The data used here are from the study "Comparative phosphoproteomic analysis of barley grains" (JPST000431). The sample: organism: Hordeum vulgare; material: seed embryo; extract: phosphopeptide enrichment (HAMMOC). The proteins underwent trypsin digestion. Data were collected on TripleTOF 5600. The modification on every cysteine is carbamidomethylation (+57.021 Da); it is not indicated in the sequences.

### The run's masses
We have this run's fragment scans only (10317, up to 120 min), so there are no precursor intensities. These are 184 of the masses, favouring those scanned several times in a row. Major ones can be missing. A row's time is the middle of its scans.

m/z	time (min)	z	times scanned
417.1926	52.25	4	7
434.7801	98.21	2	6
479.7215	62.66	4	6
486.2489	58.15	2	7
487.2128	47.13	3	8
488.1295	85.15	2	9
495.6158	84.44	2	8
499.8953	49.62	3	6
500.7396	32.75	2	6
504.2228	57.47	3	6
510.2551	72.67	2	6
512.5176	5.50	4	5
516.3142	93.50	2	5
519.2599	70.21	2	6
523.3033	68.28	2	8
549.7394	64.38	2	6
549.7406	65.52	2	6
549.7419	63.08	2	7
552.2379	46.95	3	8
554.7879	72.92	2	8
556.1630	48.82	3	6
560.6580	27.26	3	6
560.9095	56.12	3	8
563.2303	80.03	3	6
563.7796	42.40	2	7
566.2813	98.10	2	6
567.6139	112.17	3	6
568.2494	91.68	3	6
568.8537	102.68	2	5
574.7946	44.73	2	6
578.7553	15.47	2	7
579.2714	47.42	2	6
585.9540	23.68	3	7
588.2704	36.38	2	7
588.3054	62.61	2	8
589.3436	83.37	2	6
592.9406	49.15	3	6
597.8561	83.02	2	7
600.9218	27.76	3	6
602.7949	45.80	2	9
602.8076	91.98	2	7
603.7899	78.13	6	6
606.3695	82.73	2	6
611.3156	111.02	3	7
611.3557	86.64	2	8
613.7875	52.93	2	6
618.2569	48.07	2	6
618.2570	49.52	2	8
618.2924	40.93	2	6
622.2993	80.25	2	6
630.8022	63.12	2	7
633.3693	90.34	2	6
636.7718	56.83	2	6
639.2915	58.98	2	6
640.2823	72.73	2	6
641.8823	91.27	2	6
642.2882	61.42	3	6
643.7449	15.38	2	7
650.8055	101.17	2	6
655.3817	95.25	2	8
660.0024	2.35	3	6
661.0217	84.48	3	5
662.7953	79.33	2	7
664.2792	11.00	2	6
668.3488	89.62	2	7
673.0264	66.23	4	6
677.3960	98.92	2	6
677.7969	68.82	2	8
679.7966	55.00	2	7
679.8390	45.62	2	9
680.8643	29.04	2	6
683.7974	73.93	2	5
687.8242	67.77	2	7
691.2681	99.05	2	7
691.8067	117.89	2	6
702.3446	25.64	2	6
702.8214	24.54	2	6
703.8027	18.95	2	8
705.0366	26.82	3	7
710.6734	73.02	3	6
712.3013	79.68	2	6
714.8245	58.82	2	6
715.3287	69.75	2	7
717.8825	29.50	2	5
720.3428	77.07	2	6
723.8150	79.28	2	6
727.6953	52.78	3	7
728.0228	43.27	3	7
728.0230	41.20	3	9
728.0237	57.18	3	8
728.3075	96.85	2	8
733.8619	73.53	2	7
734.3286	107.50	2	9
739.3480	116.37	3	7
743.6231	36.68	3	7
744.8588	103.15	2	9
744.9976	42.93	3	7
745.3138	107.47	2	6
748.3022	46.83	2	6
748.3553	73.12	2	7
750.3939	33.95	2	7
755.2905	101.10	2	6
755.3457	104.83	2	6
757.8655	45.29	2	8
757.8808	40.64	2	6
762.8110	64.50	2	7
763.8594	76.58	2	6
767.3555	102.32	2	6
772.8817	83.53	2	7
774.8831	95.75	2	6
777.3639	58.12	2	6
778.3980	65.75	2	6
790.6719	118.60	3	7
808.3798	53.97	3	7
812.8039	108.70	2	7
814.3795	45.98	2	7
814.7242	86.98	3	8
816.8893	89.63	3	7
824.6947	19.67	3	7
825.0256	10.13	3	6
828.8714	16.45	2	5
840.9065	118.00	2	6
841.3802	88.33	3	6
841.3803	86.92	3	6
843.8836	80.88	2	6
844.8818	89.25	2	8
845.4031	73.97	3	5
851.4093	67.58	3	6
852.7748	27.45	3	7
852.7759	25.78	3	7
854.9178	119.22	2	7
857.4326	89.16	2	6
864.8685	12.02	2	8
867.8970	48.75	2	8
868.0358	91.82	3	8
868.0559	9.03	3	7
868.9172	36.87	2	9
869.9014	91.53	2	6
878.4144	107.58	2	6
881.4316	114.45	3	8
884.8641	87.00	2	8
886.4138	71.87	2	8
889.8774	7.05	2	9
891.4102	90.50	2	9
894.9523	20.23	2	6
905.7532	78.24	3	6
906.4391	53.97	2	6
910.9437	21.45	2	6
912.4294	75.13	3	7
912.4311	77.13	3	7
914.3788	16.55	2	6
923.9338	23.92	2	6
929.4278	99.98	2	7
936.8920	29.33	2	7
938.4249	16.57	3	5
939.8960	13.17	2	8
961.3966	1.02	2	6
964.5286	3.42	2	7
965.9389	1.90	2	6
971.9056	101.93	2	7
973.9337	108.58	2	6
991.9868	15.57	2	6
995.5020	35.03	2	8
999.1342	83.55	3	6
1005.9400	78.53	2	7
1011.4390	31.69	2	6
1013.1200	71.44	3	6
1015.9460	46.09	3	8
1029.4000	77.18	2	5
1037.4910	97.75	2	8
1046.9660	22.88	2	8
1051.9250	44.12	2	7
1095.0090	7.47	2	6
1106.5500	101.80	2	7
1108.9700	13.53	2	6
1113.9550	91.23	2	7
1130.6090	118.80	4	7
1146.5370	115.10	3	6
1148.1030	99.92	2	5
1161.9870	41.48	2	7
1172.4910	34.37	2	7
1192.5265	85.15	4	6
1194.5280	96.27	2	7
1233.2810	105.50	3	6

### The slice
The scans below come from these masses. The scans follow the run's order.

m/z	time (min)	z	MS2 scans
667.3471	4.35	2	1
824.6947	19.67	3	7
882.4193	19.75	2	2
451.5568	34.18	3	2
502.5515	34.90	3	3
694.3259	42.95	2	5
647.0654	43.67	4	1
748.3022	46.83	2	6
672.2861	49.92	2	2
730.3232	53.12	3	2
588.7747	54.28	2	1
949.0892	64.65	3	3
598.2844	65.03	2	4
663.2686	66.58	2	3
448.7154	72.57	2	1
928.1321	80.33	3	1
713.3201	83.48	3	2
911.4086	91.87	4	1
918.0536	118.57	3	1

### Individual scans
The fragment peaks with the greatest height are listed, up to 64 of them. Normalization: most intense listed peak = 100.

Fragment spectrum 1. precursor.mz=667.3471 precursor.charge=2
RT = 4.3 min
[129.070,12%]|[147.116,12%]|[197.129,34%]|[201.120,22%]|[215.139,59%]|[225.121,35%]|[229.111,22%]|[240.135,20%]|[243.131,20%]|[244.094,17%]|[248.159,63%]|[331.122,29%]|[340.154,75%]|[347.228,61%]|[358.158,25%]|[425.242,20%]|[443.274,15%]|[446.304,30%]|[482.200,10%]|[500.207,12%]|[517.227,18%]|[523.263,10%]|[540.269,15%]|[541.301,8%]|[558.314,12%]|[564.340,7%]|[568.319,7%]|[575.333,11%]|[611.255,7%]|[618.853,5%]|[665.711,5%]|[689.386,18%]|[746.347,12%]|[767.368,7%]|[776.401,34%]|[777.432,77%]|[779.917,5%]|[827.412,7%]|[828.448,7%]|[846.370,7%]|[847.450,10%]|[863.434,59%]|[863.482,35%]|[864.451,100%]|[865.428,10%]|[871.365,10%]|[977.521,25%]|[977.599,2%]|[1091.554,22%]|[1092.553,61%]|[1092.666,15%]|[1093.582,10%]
Peak annotations: 248.159 [y(2)] | 347.228 [y(3)] | 446.304 [y(4)] | 575.333 [y(5)] | 689.386 [y(6)] | 776.401 [y(7)] | 863.434 [y(8)] | 1091.554 [y(10)] | 243.131 [b(2)] | 358.158 [b(3)] | 558.314 [y(5)-NH3] | 225.121 [b(2)-H2O] | 340.154 [b(3)-H2O] | 540.269 [b(5)-H2O] | 871.365 [b(8)-NH3] | 215.139 [a(2)] | 331.122 [int(SNE)]
Peptide call: ELDLSSNEVVTK
How sure: 99%
Next best: none in contention

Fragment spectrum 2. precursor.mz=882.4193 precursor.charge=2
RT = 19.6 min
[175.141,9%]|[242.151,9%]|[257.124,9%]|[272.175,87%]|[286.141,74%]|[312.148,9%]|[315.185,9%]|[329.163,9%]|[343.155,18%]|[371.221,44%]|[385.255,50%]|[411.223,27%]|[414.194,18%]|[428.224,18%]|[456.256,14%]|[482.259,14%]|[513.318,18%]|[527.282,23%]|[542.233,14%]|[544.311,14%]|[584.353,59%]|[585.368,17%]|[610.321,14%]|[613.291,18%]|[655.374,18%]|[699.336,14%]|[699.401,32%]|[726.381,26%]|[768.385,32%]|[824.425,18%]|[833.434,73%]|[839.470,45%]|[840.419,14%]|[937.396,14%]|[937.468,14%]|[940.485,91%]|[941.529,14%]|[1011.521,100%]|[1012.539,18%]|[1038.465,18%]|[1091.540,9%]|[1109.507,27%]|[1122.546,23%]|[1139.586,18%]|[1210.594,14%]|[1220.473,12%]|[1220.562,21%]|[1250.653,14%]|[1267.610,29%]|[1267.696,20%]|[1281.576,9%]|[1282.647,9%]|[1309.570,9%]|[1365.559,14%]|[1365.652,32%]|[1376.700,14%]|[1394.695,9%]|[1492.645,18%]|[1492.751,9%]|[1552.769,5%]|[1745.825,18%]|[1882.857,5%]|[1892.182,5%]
Peak annotations: 272.175 [y(2)] | 385.255 [y(3)] | 513.318 [y(4)] | 584.353 [y(5)] | 937.396 [y(8)] | 1038.465 [y(9)] | 1109.507 [y(10)] | 286.141 [b(3)] | 527.282 [b(6)] | 726.381 [b(8)] | 1492.645 [b(15)] | 768.385 [y(7)-H3PO4] | 940.485 [y(9)-H3PO4] | 1011.521 [y(10)-H3PO4] | 1139.586 [y(11)-H3PO4] | 1210.594 [y(12)-H3PO4] | 1552.769 [y(16)-H3PO4] | 1394.695 [b(15)-H3PO4] | 833.434 [p-H3PO4++] | 242.151 [int(QL)] | 257.124 [int(GAQ)]
Peptide call: LGDIGAQATAS[Phospho]DAQLPR
How sure: 85%
Next best: LGDIGAQAT[Phospho]ASDAQLPR (15%)
Localization is not certain.

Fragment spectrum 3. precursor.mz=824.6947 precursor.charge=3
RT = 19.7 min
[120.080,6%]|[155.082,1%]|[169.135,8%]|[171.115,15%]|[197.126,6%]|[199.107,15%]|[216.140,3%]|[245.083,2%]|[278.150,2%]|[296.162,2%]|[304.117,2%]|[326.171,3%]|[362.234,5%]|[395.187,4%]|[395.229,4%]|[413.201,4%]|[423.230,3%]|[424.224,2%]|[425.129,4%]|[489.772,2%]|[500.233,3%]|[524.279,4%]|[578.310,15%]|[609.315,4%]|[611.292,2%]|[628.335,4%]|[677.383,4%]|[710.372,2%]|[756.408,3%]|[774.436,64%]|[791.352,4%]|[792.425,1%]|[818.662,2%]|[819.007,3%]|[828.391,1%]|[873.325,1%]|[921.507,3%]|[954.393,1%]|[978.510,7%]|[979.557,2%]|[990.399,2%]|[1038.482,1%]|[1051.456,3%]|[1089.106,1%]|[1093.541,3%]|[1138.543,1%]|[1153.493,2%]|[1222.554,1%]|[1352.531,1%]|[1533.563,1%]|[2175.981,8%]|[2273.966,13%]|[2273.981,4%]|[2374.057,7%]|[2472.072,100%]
Peak annotations: 362.234 [y(3)] | 578.310 [y(5)] | 677.383 [y(6)] | 774.436 [y(7)] | 921.507 [y(8)] | 978.510 [y(9)] | 489.772 [y(9)++] | 1093.541 [y(10)] | 2273.966 [y(20)] | 199.107 [b(2)] | 296.162 [b(3)] | 395.229 [b(4)] | 524.279 [b(5)] | 611.292 [b(6)] | 710.372 [b(7)] | 2175.981 [y(20)-H3PO4] | 278.150 [b(3)-H2O] | 1533.563 [b(14)-H2O] | 171.115 [a(2)] | 819.007 [p-NH3+++] | 2472.072 [p] | 326.171 [int(PVE)] | 413.201 [int(PVES)] | 500.233 [int(PVSES)] | 120.080 [imm F]
Peptide call: TPPVESVES[Phospho]EDEDGFPVSESKK
How sure: 95%
Next best: none in contention

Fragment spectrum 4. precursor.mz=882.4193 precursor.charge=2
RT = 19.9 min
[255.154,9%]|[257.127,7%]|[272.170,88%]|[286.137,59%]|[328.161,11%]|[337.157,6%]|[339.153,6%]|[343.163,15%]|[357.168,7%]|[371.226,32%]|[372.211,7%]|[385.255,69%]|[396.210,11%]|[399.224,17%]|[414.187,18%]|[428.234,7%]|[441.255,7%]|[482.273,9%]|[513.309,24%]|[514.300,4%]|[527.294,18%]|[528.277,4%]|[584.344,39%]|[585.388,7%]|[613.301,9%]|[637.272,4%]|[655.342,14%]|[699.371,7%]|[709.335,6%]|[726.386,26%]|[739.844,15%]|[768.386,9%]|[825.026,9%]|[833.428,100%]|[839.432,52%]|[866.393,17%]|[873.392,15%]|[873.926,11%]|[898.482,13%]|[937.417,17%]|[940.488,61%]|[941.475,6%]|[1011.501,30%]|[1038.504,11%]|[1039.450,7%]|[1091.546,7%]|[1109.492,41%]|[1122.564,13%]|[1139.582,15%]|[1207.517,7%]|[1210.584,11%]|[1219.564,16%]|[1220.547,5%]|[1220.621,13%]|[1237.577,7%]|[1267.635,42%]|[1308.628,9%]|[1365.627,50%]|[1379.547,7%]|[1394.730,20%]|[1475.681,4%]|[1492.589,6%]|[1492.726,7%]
The same precursor as scan 2 and at about the same time. The peaks in common include that scan's b(3), b(8), y(2), y(3), y(4), y(5), y(8) and y(10).
Peak annotations: 272.170 [y(2)] | 385.255 [y(3)] | 513.309 [y(4)] | 584.344 [y(5)] | 699.371 [y(6)] | 866.393 [y(7)] | 937.417 [y(8)] | 1109.492 [y(10)] | 1237.577 [y(11)] | 1365.627 [y(13)] | 739.844 [y(14)++] | 286.137 [b(3)] | 399.224 [b(4)] | 655.342 [b(7)] | 726.386 [b(8)] | 768.386 [y(7)-H3PO4] | 839.432 [y(8)-H3PO4] | 940.488 [y(9)-H3PO4] | 1139.582 [y(11)-H3PO4] | 1219.564 [y(11)-H2O] | 1220.547 [y(11)-NH3] | 1267.635 [y(13)-H3PO4] | 371.226 [a(4)] | 833.428 [p-H3PO4++] | 328.161 [int(GAQA)] | 343.163 [int(GDIG)]
Peptide call: LGDIGAQATAS[Phospho]DAQLPR
How sure: 99%
Next best: none in contention

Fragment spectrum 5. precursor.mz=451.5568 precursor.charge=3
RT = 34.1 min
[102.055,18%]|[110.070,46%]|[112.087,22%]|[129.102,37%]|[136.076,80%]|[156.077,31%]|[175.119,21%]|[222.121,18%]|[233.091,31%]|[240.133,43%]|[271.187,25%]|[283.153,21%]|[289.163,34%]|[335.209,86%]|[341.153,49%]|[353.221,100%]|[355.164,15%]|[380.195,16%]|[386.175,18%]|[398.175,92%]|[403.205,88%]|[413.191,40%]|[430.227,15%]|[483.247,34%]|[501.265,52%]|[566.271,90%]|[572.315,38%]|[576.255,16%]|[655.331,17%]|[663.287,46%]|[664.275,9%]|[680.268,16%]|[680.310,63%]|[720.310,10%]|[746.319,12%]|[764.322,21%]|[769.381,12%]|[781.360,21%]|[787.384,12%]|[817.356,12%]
Peak annotations: 175.119 [y(1)] | 289.163 [y(2)] | 403.205 [y(3)] | 566.271 [y(4)] | 680.310 [y(5)] | 781.360 [y(6)] | 430.227 [b(4)] | 501.265 [b(5)] | 572.315 [b(6)] | 787.384 [b(8)] | 386.175 [y(3)-NH3] | 663.287 [y(5)-NH3] | 764.322 [y(6)-NH3] | 483.247 [b(5)-H2O] | 655.331 [b(7)-H2O] | 769.381 [b(8)-H2O] | 102.055 [imm E] | 112.087 [imm R-NH3] | 136.076 [imm Y]
Peptide call: KAETAATNYNNR
How sure: 99%
Next best: none in contention

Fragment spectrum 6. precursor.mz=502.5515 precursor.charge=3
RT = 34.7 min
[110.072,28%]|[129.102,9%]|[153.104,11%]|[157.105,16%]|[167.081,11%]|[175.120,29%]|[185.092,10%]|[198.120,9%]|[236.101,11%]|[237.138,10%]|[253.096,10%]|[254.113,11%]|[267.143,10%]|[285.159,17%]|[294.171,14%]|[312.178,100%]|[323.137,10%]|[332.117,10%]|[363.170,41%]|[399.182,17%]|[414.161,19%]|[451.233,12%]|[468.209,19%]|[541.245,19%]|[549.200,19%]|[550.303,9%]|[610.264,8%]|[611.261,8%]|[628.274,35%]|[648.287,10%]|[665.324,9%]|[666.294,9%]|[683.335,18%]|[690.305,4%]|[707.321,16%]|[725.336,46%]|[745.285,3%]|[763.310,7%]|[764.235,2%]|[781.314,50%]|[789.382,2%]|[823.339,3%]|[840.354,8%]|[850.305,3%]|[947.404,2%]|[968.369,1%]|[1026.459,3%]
Peak annotations: 175.120 [y(1)] | 312.178 [y(2)] | 541.245 [y(4)] | 628.274 [y(5)] | 725.336 [y(6)] | 363.170 [y(6)++] | 840.354 [y(7)] | 1026.459 [y(9)] | 666.294 [b(6)] | 781.314 [b(7)] | 610.264 [y(5)-H2O] | 611.261 [y(5)-NH3] | 707.321 [y(6)-H2O] | 823.339 [y(7)-NH3] | 198.120 [b(2)-H3PO4] | 285.159 [b(3)-H3PO4] | 549.200 [b(5)-H2O] | 648.287 [b(6)-H2O] | 683.335 [b(7)-H3PO4] | 763.310 [b(7)-H2O] | 947.404 [b(9)-H2O] | 167.081 [int(SP-H2O)] | 185.092 [int(SP)] | 414.161 [int(DPSN)] | 110.072 [imm H]
Peptide call: KS[Phospho]SPSVDPSNDHR
How sure: 70%
Next best: KSS[Phospho]PSVDPSNDHR (25%)
Localization is not certain.

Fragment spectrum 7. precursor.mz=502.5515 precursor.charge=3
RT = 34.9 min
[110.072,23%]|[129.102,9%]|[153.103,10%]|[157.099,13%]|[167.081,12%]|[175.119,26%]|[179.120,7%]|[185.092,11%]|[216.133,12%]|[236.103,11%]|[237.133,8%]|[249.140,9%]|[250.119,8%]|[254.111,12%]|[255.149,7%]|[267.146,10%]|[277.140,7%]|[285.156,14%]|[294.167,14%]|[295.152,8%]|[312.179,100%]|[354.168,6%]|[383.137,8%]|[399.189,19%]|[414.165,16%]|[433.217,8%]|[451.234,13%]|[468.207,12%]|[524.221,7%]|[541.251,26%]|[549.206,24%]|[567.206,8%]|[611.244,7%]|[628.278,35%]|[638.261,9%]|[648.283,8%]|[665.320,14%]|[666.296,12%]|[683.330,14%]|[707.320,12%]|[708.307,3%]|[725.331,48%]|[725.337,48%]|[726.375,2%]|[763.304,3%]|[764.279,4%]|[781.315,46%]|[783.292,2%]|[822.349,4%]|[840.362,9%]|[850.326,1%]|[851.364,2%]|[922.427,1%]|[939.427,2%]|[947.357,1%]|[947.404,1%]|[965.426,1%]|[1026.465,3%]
Peak annotations: 175.119 [y(1)] | 312.179 [y(2)] | 541.251 [y(4)] | 628.278 [y(5)] | 725.331 [y(6)] | 840.362 [y(7)] | 939.427 [y(8)] | 1026.465 [y(9)] | 216.133 [b(2)] | 383.137 [b(3)] | 666.296 [b(6)] | 781.315 [b(7)] | 294.167 [y(2)-H2O] | 295.152 [y(2)-NH3] | 524.221 [y(4)-NH3] | 611.244 [y(5)-NH3] | 707.320 [y(6)-H2O] | 708.307 [y(6)-NH3] | 354.168 [y(6)-H2O++] | 822.349 [y(7)-H2O] | 285.156 [b(3)-H3PO4] | 549.206 [b(5)-H2O] | 648.283 [b(6)-H2O] | 683.330 [b(7)-H3PO4] | 763.304 [b(7)-H2O] | 764.279 [b(7)-NH3] | 947.404 [b(9)-H2O] | 157.099 [int(PS-CO)] | 167.081 [int(PS-H2O)] | 185.092 [int(PS)] | 399.189 [int(PSVD)] | 414.165 [int(DPSN)] | 110.072 [imm H]
Peptide call: KSS[Phospho]PSVDPSNDHR
How sure: 75%
Next best: KS[Phospho]SPSVDPSNDHR (20%)
Localization is not certain.

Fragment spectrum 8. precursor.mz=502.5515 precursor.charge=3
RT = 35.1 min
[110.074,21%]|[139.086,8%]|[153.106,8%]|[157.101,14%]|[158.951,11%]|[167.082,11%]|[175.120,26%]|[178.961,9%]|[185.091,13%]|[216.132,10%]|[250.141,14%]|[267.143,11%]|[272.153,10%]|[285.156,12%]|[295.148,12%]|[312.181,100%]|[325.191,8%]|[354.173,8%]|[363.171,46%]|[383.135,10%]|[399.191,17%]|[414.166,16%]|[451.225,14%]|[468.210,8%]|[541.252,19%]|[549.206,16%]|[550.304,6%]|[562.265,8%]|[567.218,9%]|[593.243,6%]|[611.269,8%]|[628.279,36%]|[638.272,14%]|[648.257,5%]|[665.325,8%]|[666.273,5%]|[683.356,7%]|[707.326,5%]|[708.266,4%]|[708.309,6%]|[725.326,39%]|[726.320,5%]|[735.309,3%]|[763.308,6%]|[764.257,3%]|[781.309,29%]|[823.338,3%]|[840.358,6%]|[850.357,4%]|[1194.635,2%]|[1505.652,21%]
Peak annotations: 175.120 [y(1)] | 312.181 [y(2)] | 541.252 [y(4)] | 628.279 [y(5)] | 725.326 [y(6)] | 363.171 [y(6)++] | 840.358 [y(7)] | 562.265 [y(10)++] | 216.132 [b(2)] | 383.135 [b(3)] | 567.218 [b(5)] | 666.273 [b(6)] | 781.309 [b(7)] | 295.148 [y(2)-NH3] | 707.326 [y(6)-H2O] | 708.309 [y(6)-NH3] | 823.338 [y(7)-NH3] | 285.156 [b(3)-H3PO4] | 549.206 [b(5)-H2O] | 763.308 [b(7)-H2O] | 167.082 [int(PS-H2O)] | 185.091 [int(PS)] | 110.074 [imm H]
Peptide call: KSS[Phospho]PSVDPSNDHR
How sure: 85%
Next best: KS[Phospho]SPSVDPSNDHR (10%)
Localization is not certain.

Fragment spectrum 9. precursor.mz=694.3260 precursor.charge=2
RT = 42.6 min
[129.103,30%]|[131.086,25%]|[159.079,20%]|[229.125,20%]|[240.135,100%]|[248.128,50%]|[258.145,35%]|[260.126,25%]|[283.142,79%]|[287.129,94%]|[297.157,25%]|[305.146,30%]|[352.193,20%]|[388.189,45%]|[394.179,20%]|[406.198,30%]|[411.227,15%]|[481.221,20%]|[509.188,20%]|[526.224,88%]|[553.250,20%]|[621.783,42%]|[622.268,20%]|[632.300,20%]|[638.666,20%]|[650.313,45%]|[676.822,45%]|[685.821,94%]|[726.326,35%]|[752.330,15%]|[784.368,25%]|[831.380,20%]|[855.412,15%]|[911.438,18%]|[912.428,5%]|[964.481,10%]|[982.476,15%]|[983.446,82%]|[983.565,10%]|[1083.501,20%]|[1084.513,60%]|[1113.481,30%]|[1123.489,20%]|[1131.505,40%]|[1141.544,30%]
Peak annotations: 248.128 [y(3)] | 305.146 [y(4)] | 406.198 [y(5)] | 258.145 [b(2)] | 911.438 [b(10)] | 982.476 [b(11)] | 1083.501 [b(12)] | 388.189 [y(5)-H2O] | 1113.481 [y(14)-NH3] | 240.135 [b(2)-H2O] | 650.313 [b(7)-H2O] | 1123.489 [b(13)-NH3] | 685.821 [p-NH3++] | 260.126 [int(TGT)] | 283.142 [int(PGQ)]
Peptide call: KEPGQAGDAGATGTGA
How sure: 90%
Next best: none in contention

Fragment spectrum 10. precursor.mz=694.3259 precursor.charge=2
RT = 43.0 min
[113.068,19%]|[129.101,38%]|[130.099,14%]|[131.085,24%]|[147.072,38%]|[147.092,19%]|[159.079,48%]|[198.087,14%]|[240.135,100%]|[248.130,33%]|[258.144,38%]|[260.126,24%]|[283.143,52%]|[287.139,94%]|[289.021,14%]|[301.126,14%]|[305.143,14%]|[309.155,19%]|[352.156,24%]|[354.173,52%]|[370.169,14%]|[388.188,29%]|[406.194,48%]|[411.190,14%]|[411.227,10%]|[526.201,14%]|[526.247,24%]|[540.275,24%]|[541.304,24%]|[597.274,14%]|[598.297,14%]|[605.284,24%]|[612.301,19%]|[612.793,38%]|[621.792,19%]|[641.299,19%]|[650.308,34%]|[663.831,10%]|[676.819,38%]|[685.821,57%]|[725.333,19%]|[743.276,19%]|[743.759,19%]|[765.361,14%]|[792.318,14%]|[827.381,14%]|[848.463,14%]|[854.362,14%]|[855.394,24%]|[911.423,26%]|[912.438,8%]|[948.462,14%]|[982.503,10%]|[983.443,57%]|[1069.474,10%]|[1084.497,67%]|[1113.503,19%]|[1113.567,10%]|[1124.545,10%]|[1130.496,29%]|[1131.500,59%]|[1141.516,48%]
The same precursor as scan 9 and at about the same time. Recurring here: that scan's b(2), b(10), y(4) and y(5).
Peak annotations: 305.143 [y(4)] | 406.194 [y(5)] | 605.284 [y(8)] | 1130.496 [y(14)] | 258.144 [b(2)] | 540.275 [b(5)] | 911.423 [b(10)] | 287.139 [y(4)-H2O] | 388.188 [y(5)-H2O] | 1113.503 [y(14)-NH3] | 240.135 [b(2)-H2O] | 765.361 [b(8)-H2O] | 641.299 [b(15)-NH3++] | 685.821 [p-NH3++] | 354.173 [int(PGQA)]
Peptide call: KEPGQAGDAGATGTGA
How sure: 90%
Next best: none in contention

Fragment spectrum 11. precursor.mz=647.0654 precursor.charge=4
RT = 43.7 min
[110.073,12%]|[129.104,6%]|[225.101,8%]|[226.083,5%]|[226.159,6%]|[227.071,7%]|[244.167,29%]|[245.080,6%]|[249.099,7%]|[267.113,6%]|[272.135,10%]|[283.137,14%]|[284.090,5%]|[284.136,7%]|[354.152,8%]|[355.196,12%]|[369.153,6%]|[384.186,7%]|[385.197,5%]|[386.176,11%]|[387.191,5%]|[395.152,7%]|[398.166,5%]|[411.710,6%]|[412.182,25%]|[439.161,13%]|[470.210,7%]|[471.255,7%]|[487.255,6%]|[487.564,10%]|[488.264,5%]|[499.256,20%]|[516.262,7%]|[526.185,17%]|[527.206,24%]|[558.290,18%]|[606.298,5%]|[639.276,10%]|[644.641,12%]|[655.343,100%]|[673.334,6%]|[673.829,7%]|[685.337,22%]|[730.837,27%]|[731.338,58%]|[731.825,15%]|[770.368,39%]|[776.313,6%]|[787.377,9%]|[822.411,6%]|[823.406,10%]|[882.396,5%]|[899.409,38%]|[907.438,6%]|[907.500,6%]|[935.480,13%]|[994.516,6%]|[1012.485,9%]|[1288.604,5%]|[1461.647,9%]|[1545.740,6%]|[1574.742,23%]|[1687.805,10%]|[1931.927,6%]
Peak annotations: 244.167 [y(2)] | 487.255 [y(4)] | 558.290 [y(5)] | 655.343 [y(6)] | 770.368 [y(7)] | 899.409 [y(8)] | 1012.485 [y(9)] | 272.135 [b(2)] | 386.176 [b(3)] | 499.256 [b(4)] | 685.337 [b(5)] | 822.411 [b(6)] | 411.710 [b(6)++] | 935.480 [b(7)] | 387.191 [b(9)+++] | 1288.604 [b(10)] | 673.334 [b(11)++] | 730.837 [b(12)++] | 487.564 [b(12)+++] | 787.377 [b(13)++] | 355.196 [y(3)-H2O] | 882.396 [y(8)-NH3] | 1545.740 [y(14)-H2O] | 369.153 [b(3)-NH3] | 398.166 [int(DPAN)] | 412.182 [int(PANE)] | 110.073 [imm H]
Peptide call: DRNLWHLSHEGDLLEDPANEPK
How sure: 50%
Next best: DRNLWHLSHEGDILEDPANEPK (50%)
Leucine and isoleucine cannot be told apart here.

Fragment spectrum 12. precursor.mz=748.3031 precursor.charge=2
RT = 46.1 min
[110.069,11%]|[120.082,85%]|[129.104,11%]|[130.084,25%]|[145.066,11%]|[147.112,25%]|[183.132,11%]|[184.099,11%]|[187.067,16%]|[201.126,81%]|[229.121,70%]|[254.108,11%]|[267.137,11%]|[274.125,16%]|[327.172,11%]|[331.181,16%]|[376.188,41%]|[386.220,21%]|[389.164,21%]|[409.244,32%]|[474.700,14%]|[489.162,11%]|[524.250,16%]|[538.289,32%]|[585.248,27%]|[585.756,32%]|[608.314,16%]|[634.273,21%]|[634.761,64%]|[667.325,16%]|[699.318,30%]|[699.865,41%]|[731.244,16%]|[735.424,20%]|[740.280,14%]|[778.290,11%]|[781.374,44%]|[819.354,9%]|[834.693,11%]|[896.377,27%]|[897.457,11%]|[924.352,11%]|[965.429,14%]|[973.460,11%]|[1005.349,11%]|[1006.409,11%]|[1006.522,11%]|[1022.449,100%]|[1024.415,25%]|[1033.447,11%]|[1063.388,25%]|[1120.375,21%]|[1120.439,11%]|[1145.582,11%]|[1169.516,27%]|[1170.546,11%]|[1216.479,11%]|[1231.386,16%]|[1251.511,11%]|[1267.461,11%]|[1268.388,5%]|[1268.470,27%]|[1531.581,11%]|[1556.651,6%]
Peak annotations: 147.112 [y(1)] | 409.244 [y(3)] | 538.289 [y(4)] | 667.325 [y(5)] | 781.374 [y(6)] | 1063.388 [y(8)] | 1120.439 [y(9)] | 229.121 [b(2)] | 376.188 [b(3)] | 129.104 [y(1)-H2O] | 130.084 [y(1)-NH3] | 965.429 [y(8)-H3PO4] | 1022.449 [y(9)-H3PO4] | 1169.516 [y(10)-H3PO4] | 585.248 [y(10)-H3PO4++] | 1251.511 [b(11)-H3PO4] | 201.126 [a(2)] | 699.318 [p-H3PO4++] | 120.082 [imm F]
Peptide call: DLFGS[Phospho]DNEEYVK
How sure: 99%
Next best: none in contention

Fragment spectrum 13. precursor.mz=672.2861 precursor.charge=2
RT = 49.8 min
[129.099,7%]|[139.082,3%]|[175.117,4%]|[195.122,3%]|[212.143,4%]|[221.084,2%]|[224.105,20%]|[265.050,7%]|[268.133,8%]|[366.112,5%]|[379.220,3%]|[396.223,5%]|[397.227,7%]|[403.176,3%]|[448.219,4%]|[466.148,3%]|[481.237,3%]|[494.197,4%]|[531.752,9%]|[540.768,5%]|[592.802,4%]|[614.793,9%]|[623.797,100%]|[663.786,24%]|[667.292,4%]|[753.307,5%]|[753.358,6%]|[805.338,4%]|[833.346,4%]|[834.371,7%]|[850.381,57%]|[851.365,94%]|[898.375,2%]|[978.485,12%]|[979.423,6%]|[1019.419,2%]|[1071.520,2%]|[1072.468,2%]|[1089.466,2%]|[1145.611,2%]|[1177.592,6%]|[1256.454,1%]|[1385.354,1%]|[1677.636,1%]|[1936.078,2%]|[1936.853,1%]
Peak annotations: 175.117 [y(1)] | 448.219 [y(4)] | 753.307 [y(7)] | 850.381 [y(8)] | 978.485 [y(9)] | 366.112 [b(3)] | 494.197 [b(4)] | 833.346 [y(8)-NH3] | 481.237 [y(9)-NH3++] | 531.752 [y(10)-NH3++] | 268.133 [b(3)-H3PO4] | 396.223 [b(4)-H3PO4] | 663.786 [p-NH3++]
Peptide call: S[Phospho]PTKPSMSGSER
How sure: 85%
Next best: other (15%)

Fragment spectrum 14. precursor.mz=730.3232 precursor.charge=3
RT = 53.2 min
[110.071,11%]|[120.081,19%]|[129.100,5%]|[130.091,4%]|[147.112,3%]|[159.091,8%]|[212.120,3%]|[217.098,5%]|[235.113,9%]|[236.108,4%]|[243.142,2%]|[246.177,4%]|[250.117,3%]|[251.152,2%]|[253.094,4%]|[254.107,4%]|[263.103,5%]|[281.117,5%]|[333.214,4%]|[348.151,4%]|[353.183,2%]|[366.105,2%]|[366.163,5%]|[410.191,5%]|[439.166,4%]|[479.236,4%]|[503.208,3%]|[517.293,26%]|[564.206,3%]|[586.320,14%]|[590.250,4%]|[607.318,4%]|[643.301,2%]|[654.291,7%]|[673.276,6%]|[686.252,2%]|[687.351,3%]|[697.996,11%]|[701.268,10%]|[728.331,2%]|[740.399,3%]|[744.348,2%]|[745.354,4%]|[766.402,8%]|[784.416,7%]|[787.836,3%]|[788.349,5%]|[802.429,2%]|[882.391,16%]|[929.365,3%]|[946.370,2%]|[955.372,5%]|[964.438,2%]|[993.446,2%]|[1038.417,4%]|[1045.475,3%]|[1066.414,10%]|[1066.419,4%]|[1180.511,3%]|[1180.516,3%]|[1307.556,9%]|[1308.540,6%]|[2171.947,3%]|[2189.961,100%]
Peak annotations: 147.112 [y(1)] | 246.177 [y(2)] | 333.214 [y(3)] | 517.293 [y(5)] | 882.391 [y(8)] | 263.103 [b(2)] | 564.206 [b(4)] | 701.268 [b(5)] | 929.365 [b(7)] | 1066.419 [b(8)] | 590.250 [b(9)++] | 1307.556 [b(10)] | 654.291 [b(10)++] | 586.320 [y(6)-H3PO4] | 784.416 [y(8)-H3PO4] | 993.446 [y(9)-NH3] | 787.836 [b(13)-H3PO4++] | 1038.417 [a(8)] | 366.105 [int(PTS[Phospho])] | 110.071 [imm H] | 120.081 [imm F] | 159.091 [imm W]
Peptide call: FDWDHPMHLQPTS[Phospho]PSSVK
How sure: 98%
Next best: none in contention

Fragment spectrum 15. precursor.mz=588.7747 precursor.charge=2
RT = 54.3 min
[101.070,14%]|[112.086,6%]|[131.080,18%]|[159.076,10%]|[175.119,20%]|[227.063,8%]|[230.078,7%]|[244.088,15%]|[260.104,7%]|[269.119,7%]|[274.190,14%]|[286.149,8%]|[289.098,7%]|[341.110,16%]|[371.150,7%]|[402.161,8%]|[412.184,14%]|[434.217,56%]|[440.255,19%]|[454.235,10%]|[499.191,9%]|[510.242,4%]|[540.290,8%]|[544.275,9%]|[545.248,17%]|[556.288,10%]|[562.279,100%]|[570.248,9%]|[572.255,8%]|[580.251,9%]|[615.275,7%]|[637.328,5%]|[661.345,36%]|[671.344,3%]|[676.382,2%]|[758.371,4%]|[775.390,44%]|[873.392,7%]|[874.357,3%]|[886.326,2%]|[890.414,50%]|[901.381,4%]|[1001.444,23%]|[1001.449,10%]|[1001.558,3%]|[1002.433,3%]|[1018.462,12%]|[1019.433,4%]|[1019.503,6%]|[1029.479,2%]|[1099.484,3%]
Peak annotations: 175.119 [y(1)] | 274.190 [y(2)] | 434.217 [y(3)] | 562.279 [y(4)] | 661.345 [y(5)] | 775.390 [y(6)] | 890.414 [y(7)] | 1018.462 [y(8)] | 159.076 [b(2)] | 402.161 [b(4)] | 615.275 [b(6)] | 1002.433 [b(9)] | 545.248 [y(4)-NH3] | 758.371 [y(6)-NH3] | 873.392 [y(7)-NH3] | 1001.449 [y(8)-NH3] | 886.326 [b(8)-NH3] | 131.080 [a(2)] | 580.251 [p-NH3++] | 230.078 [int(DN)] | 260.104 [int(CV)] | 289.098 [int(QC)] | 101.070 [imm Q] | 112.086 [imm R-NH3]
Peptide call: SAQDNVQCVR
How sure: 99%
Next best: none in contention

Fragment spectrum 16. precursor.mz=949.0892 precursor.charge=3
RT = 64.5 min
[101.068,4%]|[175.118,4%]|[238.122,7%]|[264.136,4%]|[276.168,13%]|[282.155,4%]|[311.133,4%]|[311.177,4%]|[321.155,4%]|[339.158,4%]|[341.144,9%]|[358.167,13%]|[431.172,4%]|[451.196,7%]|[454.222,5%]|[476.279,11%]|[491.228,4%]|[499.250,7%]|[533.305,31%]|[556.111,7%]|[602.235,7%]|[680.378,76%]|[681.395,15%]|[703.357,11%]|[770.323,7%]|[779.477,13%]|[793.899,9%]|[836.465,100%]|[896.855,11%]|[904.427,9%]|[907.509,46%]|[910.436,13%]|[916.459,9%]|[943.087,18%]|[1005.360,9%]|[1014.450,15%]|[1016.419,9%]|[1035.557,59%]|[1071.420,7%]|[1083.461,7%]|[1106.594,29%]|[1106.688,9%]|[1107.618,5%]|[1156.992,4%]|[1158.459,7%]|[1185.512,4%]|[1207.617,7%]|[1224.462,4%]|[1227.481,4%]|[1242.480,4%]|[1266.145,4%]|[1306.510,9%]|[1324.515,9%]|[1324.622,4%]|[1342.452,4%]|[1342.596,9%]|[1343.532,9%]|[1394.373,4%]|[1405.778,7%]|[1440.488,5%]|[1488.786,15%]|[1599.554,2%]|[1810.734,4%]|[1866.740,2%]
Peak annotations: 175.118 [y(1)] | 276.168 [y(2)] | 476.279 [y(4)] | 533.305 [y(5)] | 680.378 [y(6)] | 836.465 [y(8)] | 907.509 [y(9)] | 1035.557 [y(10)] | 1106.594 [y(11)] | 341.144 [b(3)] | 1071.420 [b(10)] | 1158.459 [b(11)] | 1440.488 [b(13)] | 1810.734 [b(17)] | 1488.786 [y(15)-H3PO4] | 451.196 [b(4)-H2O] | 1242.480 [b(12)-NH3] | 943.087 [p-H2O+++] | 499.250 [int(PTTAQ)]
Peptide call: DPQQDETAEGSTT[Phospho]PTTAQAGVFGSLTR
How sure: 65%
Next best: DPQQDETAEGSTTPT[Phospho]TAQAGVFGSLTR (15%); DPQQDETAEGSTTPTT[Phospho]AQAGVFGSLTR (10%)
Localization is not certain.

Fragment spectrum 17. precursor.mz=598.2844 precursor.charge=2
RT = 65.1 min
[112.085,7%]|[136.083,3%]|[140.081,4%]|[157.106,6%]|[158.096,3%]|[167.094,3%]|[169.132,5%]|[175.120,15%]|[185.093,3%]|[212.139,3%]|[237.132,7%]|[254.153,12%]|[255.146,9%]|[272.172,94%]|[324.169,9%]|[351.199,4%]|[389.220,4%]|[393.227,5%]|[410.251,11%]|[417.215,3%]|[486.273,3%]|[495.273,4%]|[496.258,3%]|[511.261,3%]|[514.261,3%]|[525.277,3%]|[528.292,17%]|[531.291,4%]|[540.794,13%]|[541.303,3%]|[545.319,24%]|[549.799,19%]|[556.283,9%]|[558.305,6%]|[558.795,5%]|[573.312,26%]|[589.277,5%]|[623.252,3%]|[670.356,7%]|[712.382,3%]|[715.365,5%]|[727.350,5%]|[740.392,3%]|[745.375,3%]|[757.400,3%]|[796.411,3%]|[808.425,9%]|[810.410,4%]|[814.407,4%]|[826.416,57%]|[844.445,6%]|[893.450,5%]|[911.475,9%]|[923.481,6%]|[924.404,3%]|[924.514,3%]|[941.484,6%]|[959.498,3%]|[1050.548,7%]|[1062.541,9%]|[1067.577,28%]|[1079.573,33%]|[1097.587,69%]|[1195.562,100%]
Peak annotations: 175.120 [y(1)] | 272.172 [y(2)] | 623.252 [y(5)] | 410.251 [b(4)] | 573.312 [b(5)] | 670.356 [b(6)] | 757.400 [b(7)] | 924.404 [b(8)] | 255.146 [y(2)-NH3] | 525.277 [y(5)-H3PO4] | 745.375 [y(7)-H3PO4] | 844.445 [y(8)-H3PO4] | 941.484 [y(9)-H3PO4] | 237.132 [b(2)-NH3] | 393.227 [b(4)-NH3] | 556.283 [b(5)-NH3] | 826.416 [b(8)-H3PO4] | 923.481 [b(9)-H3PO4] | 545.319 [a(5)] | 589.277 [p-H2O++] | 1195.562 [p] | 417.215 [int(PVGY)]
Peptide call: RPVGYPSS[Phospho]PR
How sure: 99%
Next best: none in contention

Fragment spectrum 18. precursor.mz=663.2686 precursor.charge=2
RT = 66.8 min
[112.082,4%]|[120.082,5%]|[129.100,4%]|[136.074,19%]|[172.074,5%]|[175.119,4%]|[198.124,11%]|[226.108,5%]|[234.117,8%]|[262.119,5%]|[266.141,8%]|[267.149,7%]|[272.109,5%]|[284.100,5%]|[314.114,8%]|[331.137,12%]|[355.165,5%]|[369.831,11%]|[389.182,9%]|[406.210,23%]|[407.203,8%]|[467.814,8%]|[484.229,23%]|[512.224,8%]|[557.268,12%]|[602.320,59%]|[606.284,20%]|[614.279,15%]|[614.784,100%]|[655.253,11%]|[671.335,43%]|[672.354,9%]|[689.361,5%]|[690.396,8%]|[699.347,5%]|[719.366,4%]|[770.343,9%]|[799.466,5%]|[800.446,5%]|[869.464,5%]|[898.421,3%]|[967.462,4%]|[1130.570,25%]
Peak annotations: 175.119 [y(1)] | 406.210 [y(4)] | 602.320 [y(6)] | 262.119 [b(2)] | 389.182 [y(4)-NH3] | 671.335 [y(7)-H3PO4] | 557.268 [y(10)-H3PO4++] | 331.137 [b(3)-H3PO4] | 614.279 [p-H3PO4++] | 120.082 [imm F]
Peptide call: NFS[Phospho]KS[Phospho]PVGSSR
How sure: 90%
Next best: none in contention

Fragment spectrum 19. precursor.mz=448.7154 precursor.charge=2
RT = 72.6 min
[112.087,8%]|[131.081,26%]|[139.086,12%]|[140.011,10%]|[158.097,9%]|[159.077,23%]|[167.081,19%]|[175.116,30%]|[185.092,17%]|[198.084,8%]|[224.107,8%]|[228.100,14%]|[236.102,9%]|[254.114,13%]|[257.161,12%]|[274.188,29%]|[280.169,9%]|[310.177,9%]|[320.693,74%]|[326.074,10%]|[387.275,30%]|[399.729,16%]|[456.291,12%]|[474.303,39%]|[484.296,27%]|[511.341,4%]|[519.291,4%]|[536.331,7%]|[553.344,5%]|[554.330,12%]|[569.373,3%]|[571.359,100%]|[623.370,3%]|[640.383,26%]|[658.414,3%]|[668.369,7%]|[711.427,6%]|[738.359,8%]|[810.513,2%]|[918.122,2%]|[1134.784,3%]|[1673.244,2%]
Peak annotations: 175.116 [y(1)] | 274.188 [y(2)] | 387.275 [y(3)] | 474.303 [y(4)] | 571.359 [y(5)] | 738.359 [y(6)] | 159.077 [b(2)] | 326.074 [b(3)] | 257.161 [y(2)-NH3] | 456.291 [y(4)-H2O] | 553.344 [y(5)-H2O] | 554.330 [y(5)-NH3] | 640.383 [y(6)-H3PO4] | 320.693 [y(6)-H3PO4++] | 711.427 [y(7)-H3PO4] | 228.100 [b(3)-H3PO4] | 131.081 [a(2)] | 399.729 [p-H3PO4++] | 167.081 [int(PS-H2O)] | 185.092 [int(PS)] | 112.087 [imm R-NH3]
Peptide call: SAS[Phospho]PSLVR
How sure: 99%
Next best: none in contention

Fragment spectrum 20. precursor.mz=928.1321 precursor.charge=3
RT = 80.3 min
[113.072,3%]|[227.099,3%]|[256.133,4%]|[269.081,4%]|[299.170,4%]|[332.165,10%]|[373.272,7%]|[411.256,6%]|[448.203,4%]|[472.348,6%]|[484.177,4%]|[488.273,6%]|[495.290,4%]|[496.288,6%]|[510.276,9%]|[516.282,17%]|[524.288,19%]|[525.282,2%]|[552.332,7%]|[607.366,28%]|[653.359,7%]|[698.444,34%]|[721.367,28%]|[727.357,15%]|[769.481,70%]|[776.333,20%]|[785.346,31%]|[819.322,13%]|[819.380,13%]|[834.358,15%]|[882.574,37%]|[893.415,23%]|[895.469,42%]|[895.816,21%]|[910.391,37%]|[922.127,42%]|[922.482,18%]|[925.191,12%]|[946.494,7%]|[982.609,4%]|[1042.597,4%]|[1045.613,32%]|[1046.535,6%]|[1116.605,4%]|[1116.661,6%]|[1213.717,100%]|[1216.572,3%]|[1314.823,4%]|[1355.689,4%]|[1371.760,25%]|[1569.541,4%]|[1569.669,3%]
Peak annotations: 472.348 [y(4)] | 698.444 [y(6)] | 769.481 [y(7)] | 882.574 [y(8)] | 1045.613 [y(9)] | 1116.661 [y(10)] | 1213.717 [y(11)] | 607.366 [y(11)++] | 524.288 [b(5)] | 1569.669 [b(14)] | 785.346 [b(14)++] | 256.133 [b(3)-H2O] | 721.367 [b(7)-H3PO4] | 946.494 [b(9)-H3PO4] | 776.333 [b(14)-H2O++] | 496.288 [a(5)] | 895.469 [p-H3PO4+++] | 922.127 [p-H2O+++] | 516.282 [int(PAYIA)]
Peptide call: SSVLHS[Phospho]QPKST[Phospho]VGTPAYIAPEVLLK
How sure: 15%
Next best: S[Phospho]SVLHSQPKST[Phospho]VGTPAYIAPEVLLK (15%); S[Phospho]SVLHSQPKS[Phospho]TVGTPAYIAPEVLLK (10%); SSVLHS[Phospho]QPKSTVGT[Phospho]PAYIAPEVLLK (10%); other (50%)
Localization is not certain.

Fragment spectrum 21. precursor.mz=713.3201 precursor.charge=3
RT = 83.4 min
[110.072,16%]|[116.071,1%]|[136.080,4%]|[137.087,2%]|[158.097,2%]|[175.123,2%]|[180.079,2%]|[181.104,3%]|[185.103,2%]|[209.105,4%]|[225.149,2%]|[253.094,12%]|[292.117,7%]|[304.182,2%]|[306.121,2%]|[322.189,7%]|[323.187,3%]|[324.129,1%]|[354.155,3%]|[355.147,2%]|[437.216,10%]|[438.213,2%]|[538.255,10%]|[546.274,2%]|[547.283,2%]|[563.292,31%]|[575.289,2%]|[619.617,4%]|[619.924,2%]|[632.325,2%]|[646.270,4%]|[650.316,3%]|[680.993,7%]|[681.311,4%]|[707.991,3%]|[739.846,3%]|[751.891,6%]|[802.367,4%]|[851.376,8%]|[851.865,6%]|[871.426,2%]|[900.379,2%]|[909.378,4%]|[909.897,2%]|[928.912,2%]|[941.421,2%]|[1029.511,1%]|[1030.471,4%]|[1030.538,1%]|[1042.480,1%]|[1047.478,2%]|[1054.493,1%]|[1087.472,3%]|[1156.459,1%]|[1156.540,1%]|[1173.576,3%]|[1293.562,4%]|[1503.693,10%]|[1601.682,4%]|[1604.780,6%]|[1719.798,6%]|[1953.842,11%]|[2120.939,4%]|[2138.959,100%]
Peak annotations: 563.292 [y(4)] | 650.316 [y(5)] | 1047.478 [y(9)] | 851.376 [y(14)++] | 1953.842 [y(16)] | 322.189 [b(3)] | 437.216 [b(4)] | 538.255 [b(5)] | 546.274 [y(4)-NH3] | 632.325 [y(5)-H2O] | 1030.471 [y(9)-NH3] | 900.379 [y(15)-NH3++] | 304.182 [b(3)-H2O] | 909.378 [b(16)-H2O++] | 324.129 [int(AHD)] | 110.072 [imm H]
Peptide call: LAHDTPY[Phospho]GRPANDSPYQR
How sure: 70%
Next best: LAHDT[Phospho]PYGRPANDSPYQR (15%); LAHDTPYGRPANDS[Phospho]PYQR (5%)
Localization is not certain.

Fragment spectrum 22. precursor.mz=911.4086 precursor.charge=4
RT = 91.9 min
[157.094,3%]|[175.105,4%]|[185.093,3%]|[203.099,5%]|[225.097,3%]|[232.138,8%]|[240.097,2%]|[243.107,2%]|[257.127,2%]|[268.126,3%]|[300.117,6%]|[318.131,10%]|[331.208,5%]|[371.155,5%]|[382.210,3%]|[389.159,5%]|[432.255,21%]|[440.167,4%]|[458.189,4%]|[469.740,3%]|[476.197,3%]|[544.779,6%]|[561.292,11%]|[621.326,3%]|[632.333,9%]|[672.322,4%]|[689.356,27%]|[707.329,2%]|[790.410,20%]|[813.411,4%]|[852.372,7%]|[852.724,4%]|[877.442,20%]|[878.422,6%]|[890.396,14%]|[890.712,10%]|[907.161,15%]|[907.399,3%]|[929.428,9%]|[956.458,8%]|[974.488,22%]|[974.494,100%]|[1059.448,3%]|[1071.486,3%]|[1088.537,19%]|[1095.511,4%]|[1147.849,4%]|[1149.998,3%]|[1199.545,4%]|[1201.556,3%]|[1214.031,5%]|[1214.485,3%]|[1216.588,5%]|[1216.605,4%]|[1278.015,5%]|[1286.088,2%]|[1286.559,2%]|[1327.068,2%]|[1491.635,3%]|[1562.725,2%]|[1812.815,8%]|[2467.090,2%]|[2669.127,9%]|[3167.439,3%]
Peak annotations: 232.138 [y(2)] | 331.208 [y(3)] | 432.255 [y(4)] | 561.292 [y(5)] | 632.333 [y(6)] | 689.356 [y(7)] | 790.410 [y(8)] | 877.442 [y(9)] | 974.488 [y(10)] | 1088.537 [y(11)] | 544.779 [y(11)++] | 1216.588 [y(12)] | 3167.439 [y(31)] | 203.099 [b(2)] | 318.131 [b(3)] | 476.197 [b(5)] | 929.428 [b(9)] | 1491.635 [b(14)] | 1149.998 [b(23)++] | 1214.031 [b(24)++] | 852.372 [b(25)+++] | 2669.127 [b(26)] | 890.396 [b(26)+++] | 672.322 [y(7)-NH3] | 1071.486 [y(11)-NH3] | 1199.545 [y(12)-NH3] | 185.093 [b(2)-H2O] | 300.117 [b(3)-H2O] | 371.155 [b(4)-H2O] | 458.189 [b(5)-H2O] | 1095.511 [b(11)-H3PO4] | 1286.088 [b(26)-H3PO4++] | 175.105 [a(2)] | 907.161 [p-NH3++++] | 257.127 [int(QQ)]
Peptide call: TTDASPAREPS[Phospho]PSNPAHAGASSEQQNPSTGAETVGR
How sure: 70%
Next best: TTDASPAREPSPSNPAHAGAS[Phospho]SEQQNPSTGAETVGR (10%); TTDASPAREPSPS[Phospho]NPAHAGASSEQQNPSTGAETVGR (10%); TTDASPAREPSPSNPAHAGASS[Phospho]EQQNPSTGAETVGR (10%)
Localization is not certain.

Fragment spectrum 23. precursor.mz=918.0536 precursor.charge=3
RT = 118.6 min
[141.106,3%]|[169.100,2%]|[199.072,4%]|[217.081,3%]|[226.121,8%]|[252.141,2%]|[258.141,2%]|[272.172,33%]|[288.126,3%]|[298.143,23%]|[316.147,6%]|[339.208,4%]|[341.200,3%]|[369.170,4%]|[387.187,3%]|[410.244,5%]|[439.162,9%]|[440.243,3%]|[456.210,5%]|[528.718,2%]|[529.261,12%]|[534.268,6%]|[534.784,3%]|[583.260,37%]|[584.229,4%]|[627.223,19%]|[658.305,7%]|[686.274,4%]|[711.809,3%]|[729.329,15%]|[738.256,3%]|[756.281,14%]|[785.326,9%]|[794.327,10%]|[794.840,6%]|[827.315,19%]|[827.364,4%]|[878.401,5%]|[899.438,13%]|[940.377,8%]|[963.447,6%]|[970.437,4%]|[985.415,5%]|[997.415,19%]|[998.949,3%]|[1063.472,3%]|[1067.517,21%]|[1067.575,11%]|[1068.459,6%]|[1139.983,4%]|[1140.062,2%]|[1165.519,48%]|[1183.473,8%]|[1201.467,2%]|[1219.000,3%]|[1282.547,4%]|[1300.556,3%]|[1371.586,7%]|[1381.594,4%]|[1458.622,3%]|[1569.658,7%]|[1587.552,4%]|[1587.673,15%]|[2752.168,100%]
Peak annotations: 272.172 [y(2)] | 439.162 [y(3)] | 627.223 [y(5)] | 756.281 [y(6)] | 827.315 [y(7)] | 997.415 [y(9)] | 1068.459 [y(10)] | 1165.519 [y(11)] | 583.260 [y(11)++] | 1381.594 [y(13)] | 1139.983 [y(23)++] | 1183.473 [y(24)++] | 1219.000 [y(25)++] | 217.081 [b(2)] | 316.147 [b(3)] | 387.187 [b(4)] | 970.437 [b(11)] | 1300.556 [b(14)] | 1371.586 [b(15)] | 1458.622 [b(16)] | 1587.673 [b(17)] | 794.327 [b(17)++] | 998.949 [b(22)++] | 1063.472 [b(23)++] | 529.261 [y(5)-H3PO4] | 658.305 [y(6)-H3PO4] | 738.256 [y(6)-H2O] | 729.329 [y(7)-H3PO4] | 899.438 [y(9)-H3PO4] | 1067.517 [y(11)-H3PO4] | 534.268 [y(11)-H3PO4++] | 199.072 [b(2)-H2O] | 298.143 [b(3)-H2O] | 369.170 [b(4)-H2O] | 456.210 [b(5)-H2O] | 1282.547 [b(14)-H2O] | 1569.658 [b(17)-H2O] | 785.326 [b(17)-H2O++] | 2752.168 [p] | 226.121 [int(PAG)] | 410.244 [int(PAGLA)]
Peptide call: ESVASGGSSAHNSEASEPAGLAEGMS[Phospho]PR
How sure: 99%
Next best: none in contention

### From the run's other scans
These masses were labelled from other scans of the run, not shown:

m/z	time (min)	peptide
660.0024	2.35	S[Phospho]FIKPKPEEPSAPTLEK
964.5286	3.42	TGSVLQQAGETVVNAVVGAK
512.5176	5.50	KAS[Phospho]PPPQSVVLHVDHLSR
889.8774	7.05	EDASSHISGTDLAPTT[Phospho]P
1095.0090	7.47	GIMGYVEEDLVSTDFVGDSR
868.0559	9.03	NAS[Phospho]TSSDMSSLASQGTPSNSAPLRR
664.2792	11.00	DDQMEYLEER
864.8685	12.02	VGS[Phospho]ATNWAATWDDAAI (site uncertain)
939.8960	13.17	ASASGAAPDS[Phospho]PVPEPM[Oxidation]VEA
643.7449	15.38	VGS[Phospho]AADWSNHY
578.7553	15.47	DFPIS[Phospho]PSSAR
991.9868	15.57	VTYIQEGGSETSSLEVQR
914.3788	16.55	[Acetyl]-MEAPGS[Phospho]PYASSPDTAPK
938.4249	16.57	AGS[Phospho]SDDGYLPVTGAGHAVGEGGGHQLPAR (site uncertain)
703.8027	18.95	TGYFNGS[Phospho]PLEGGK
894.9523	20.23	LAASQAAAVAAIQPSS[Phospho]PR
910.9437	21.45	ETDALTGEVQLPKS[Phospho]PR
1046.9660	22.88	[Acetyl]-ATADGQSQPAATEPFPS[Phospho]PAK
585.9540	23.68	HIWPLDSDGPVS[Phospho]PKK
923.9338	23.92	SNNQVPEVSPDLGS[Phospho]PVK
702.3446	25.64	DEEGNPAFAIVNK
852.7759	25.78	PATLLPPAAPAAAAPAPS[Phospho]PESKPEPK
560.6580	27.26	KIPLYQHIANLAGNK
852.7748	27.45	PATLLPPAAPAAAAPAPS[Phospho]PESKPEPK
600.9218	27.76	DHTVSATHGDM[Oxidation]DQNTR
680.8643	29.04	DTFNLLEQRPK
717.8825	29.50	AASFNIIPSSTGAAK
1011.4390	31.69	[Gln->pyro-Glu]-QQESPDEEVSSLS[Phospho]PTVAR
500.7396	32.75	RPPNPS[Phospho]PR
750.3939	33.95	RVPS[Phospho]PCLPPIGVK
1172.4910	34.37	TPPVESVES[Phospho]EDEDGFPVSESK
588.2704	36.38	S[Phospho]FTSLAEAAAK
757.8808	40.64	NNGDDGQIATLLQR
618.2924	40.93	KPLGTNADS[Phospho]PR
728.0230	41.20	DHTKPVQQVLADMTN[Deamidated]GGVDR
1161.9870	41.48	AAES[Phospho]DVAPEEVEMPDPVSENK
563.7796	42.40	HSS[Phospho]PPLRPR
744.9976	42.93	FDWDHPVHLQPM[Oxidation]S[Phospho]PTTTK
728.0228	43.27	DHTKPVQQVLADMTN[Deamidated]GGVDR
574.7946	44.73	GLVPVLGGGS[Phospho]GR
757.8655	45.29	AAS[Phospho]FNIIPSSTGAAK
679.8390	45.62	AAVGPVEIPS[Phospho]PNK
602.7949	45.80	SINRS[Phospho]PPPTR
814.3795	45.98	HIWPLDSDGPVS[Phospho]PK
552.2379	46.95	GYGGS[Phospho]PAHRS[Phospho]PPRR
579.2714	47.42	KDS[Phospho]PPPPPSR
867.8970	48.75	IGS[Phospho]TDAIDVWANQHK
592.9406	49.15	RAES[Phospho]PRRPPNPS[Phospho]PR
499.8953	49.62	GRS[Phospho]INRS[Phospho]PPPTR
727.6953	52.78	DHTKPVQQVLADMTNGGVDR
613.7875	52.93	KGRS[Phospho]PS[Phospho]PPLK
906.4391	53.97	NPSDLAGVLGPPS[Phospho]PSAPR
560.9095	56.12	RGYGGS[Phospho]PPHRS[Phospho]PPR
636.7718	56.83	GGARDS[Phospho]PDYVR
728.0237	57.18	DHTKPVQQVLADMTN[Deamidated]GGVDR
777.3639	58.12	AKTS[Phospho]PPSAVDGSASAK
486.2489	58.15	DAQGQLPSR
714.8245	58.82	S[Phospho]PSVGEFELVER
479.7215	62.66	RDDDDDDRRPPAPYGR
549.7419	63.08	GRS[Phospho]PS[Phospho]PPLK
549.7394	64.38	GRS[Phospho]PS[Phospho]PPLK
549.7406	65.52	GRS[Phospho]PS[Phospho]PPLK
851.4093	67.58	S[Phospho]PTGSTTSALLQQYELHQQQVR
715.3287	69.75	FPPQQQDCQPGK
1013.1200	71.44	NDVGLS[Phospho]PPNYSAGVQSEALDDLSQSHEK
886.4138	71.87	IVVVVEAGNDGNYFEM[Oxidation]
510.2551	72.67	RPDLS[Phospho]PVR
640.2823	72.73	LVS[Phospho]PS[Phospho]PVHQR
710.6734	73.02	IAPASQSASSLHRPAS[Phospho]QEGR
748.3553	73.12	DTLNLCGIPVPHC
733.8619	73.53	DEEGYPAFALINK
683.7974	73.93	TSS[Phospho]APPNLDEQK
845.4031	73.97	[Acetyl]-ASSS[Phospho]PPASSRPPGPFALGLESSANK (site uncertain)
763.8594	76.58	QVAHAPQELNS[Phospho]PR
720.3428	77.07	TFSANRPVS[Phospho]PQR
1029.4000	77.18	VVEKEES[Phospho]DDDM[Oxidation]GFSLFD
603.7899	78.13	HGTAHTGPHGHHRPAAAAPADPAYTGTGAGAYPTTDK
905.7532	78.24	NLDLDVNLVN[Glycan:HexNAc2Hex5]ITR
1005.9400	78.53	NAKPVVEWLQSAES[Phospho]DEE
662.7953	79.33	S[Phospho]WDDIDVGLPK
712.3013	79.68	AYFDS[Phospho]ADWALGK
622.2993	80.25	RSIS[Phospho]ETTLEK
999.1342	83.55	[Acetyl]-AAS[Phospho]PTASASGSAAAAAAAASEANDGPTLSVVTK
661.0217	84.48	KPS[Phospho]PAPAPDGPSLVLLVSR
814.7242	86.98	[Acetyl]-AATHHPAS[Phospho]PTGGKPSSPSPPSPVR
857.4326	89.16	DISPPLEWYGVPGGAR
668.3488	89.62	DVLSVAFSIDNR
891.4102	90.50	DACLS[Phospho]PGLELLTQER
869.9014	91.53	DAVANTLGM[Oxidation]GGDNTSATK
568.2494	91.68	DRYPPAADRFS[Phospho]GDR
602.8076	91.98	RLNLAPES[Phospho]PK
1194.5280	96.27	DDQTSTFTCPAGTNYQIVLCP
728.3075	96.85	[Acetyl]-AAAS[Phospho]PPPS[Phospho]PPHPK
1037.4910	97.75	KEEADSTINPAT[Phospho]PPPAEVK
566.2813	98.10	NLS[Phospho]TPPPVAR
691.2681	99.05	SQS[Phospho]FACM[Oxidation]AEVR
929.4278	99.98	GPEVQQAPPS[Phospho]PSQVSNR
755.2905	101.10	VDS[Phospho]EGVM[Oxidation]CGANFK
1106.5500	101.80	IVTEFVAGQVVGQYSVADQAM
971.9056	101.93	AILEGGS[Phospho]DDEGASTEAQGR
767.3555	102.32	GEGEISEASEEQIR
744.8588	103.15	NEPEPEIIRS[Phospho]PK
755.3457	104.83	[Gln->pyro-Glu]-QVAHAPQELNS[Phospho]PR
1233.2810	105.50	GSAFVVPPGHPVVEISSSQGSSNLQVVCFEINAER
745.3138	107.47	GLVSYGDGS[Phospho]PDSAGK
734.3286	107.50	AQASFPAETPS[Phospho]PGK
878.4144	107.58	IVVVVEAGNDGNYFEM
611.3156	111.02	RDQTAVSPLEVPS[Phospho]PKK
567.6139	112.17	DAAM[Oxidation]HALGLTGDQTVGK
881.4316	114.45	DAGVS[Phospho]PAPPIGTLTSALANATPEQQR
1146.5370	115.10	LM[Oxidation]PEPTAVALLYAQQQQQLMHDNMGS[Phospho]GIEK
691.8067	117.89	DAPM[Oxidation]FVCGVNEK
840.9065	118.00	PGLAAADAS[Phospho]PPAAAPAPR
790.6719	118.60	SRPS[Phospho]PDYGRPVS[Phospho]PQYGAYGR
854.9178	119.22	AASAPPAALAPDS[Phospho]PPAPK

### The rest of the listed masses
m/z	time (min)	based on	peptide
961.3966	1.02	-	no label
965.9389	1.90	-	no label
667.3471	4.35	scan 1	ELDLSSNEVVTK
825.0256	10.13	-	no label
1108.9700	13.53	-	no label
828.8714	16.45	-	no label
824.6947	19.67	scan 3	TPPVESVES[Phospho]EDEDGFPVSESKK
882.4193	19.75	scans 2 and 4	LGDIGAQATAS[Phospho]DAQLPR
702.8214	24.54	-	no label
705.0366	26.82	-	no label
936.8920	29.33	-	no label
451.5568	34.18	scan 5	KAETAATNYNNR
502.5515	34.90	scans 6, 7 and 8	KSS[Phospho]PSVDPSNDHR (site uncertain)
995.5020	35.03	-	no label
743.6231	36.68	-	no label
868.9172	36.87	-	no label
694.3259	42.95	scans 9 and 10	KEPGQAGDAGATGTGA
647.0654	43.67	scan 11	DRNLWHLSHEGDLLEDPANEPK (I or L uncertain)
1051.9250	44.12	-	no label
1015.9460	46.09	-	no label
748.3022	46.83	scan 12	DLFGS[Phospho]DNEEYVK
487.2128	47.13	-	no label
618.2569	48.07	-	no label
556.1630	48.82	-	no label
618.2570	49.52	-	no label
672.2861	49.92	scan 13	S[Phospho]PTKPSMSGSER
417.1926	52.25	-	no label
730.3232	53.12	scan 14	FDWDHPMHLQPTS[Phospho]PSSVK
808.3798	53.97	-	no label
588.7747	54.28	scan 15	SAQDNVQCVR
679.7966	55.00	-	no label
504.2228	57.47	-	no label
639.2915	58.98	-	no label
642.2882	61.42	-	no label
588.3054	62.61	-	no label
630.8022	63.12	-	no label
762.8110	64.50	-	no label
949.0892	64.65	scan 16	DPQQDETAEGSTT[Phospho]PTTAQAGVFGSLTR (site uncertain)
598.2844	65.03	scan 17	RPVGYPSS[Phospho]PR
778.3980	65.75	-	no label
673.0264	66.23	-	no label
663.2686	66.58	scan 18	NFS[Phospho]KS[Phospho]PVGSSR
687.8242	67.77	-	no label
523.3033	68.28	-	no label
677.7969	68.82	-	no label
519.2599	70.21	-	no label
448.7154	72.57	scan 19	SAS[Phospho]PSLVR
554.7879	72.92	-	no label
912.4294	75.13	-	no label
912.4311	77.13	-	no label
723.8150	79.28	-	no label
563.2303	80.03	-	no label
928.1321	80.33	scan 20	SSVLHS[Phospho]QPKST[Phospho]VGTPAYIAPEVLLK (only a guess)
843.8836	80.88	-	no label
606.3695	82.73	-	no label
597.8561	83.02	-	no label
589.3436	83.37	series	likely an ethoxylated polymer, in a series 44.026 Da apart in neutral mass
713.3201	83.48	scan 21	LAHDTPY[Phospho]GRPANDSPYQR (site uncertain)
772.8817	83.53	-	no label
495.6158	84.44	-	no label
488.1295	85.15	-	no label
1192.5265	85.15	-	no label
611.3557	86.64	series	likely an ethoxylated polymer, in a series 44.026 Da apart in neutral mass
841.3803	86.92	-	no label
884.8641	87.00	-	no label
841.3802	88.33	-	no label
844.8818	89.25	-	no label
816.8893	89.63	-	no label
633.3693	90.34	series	likely an ethoxylated polymer, in a series 44.026 Da apart in neutral mass
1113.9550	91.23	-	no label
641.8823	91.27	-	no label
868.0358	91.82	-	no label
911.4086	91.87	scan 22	TTDASPAREPS[Phospho]PSNPAHAGASSEQQNPSTGAETVGR (site uncertain)
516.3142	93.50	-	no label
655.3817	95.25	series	likely an ethoxylated polymer, in a series 44.026 Da apart in neutral mass
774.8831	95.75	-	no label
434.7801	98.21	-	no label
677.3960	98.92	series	likely an ethoxylated polymer, in a series 44.026 Da apart in neutral mass
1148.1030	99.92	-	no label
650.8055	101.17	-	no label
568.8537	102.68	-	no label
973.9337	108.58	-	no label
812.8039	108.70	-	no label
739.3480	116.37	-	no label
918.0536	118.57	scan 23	ESVASGGSSAHNSEASEPAGLAEGMS[Phospho]PR
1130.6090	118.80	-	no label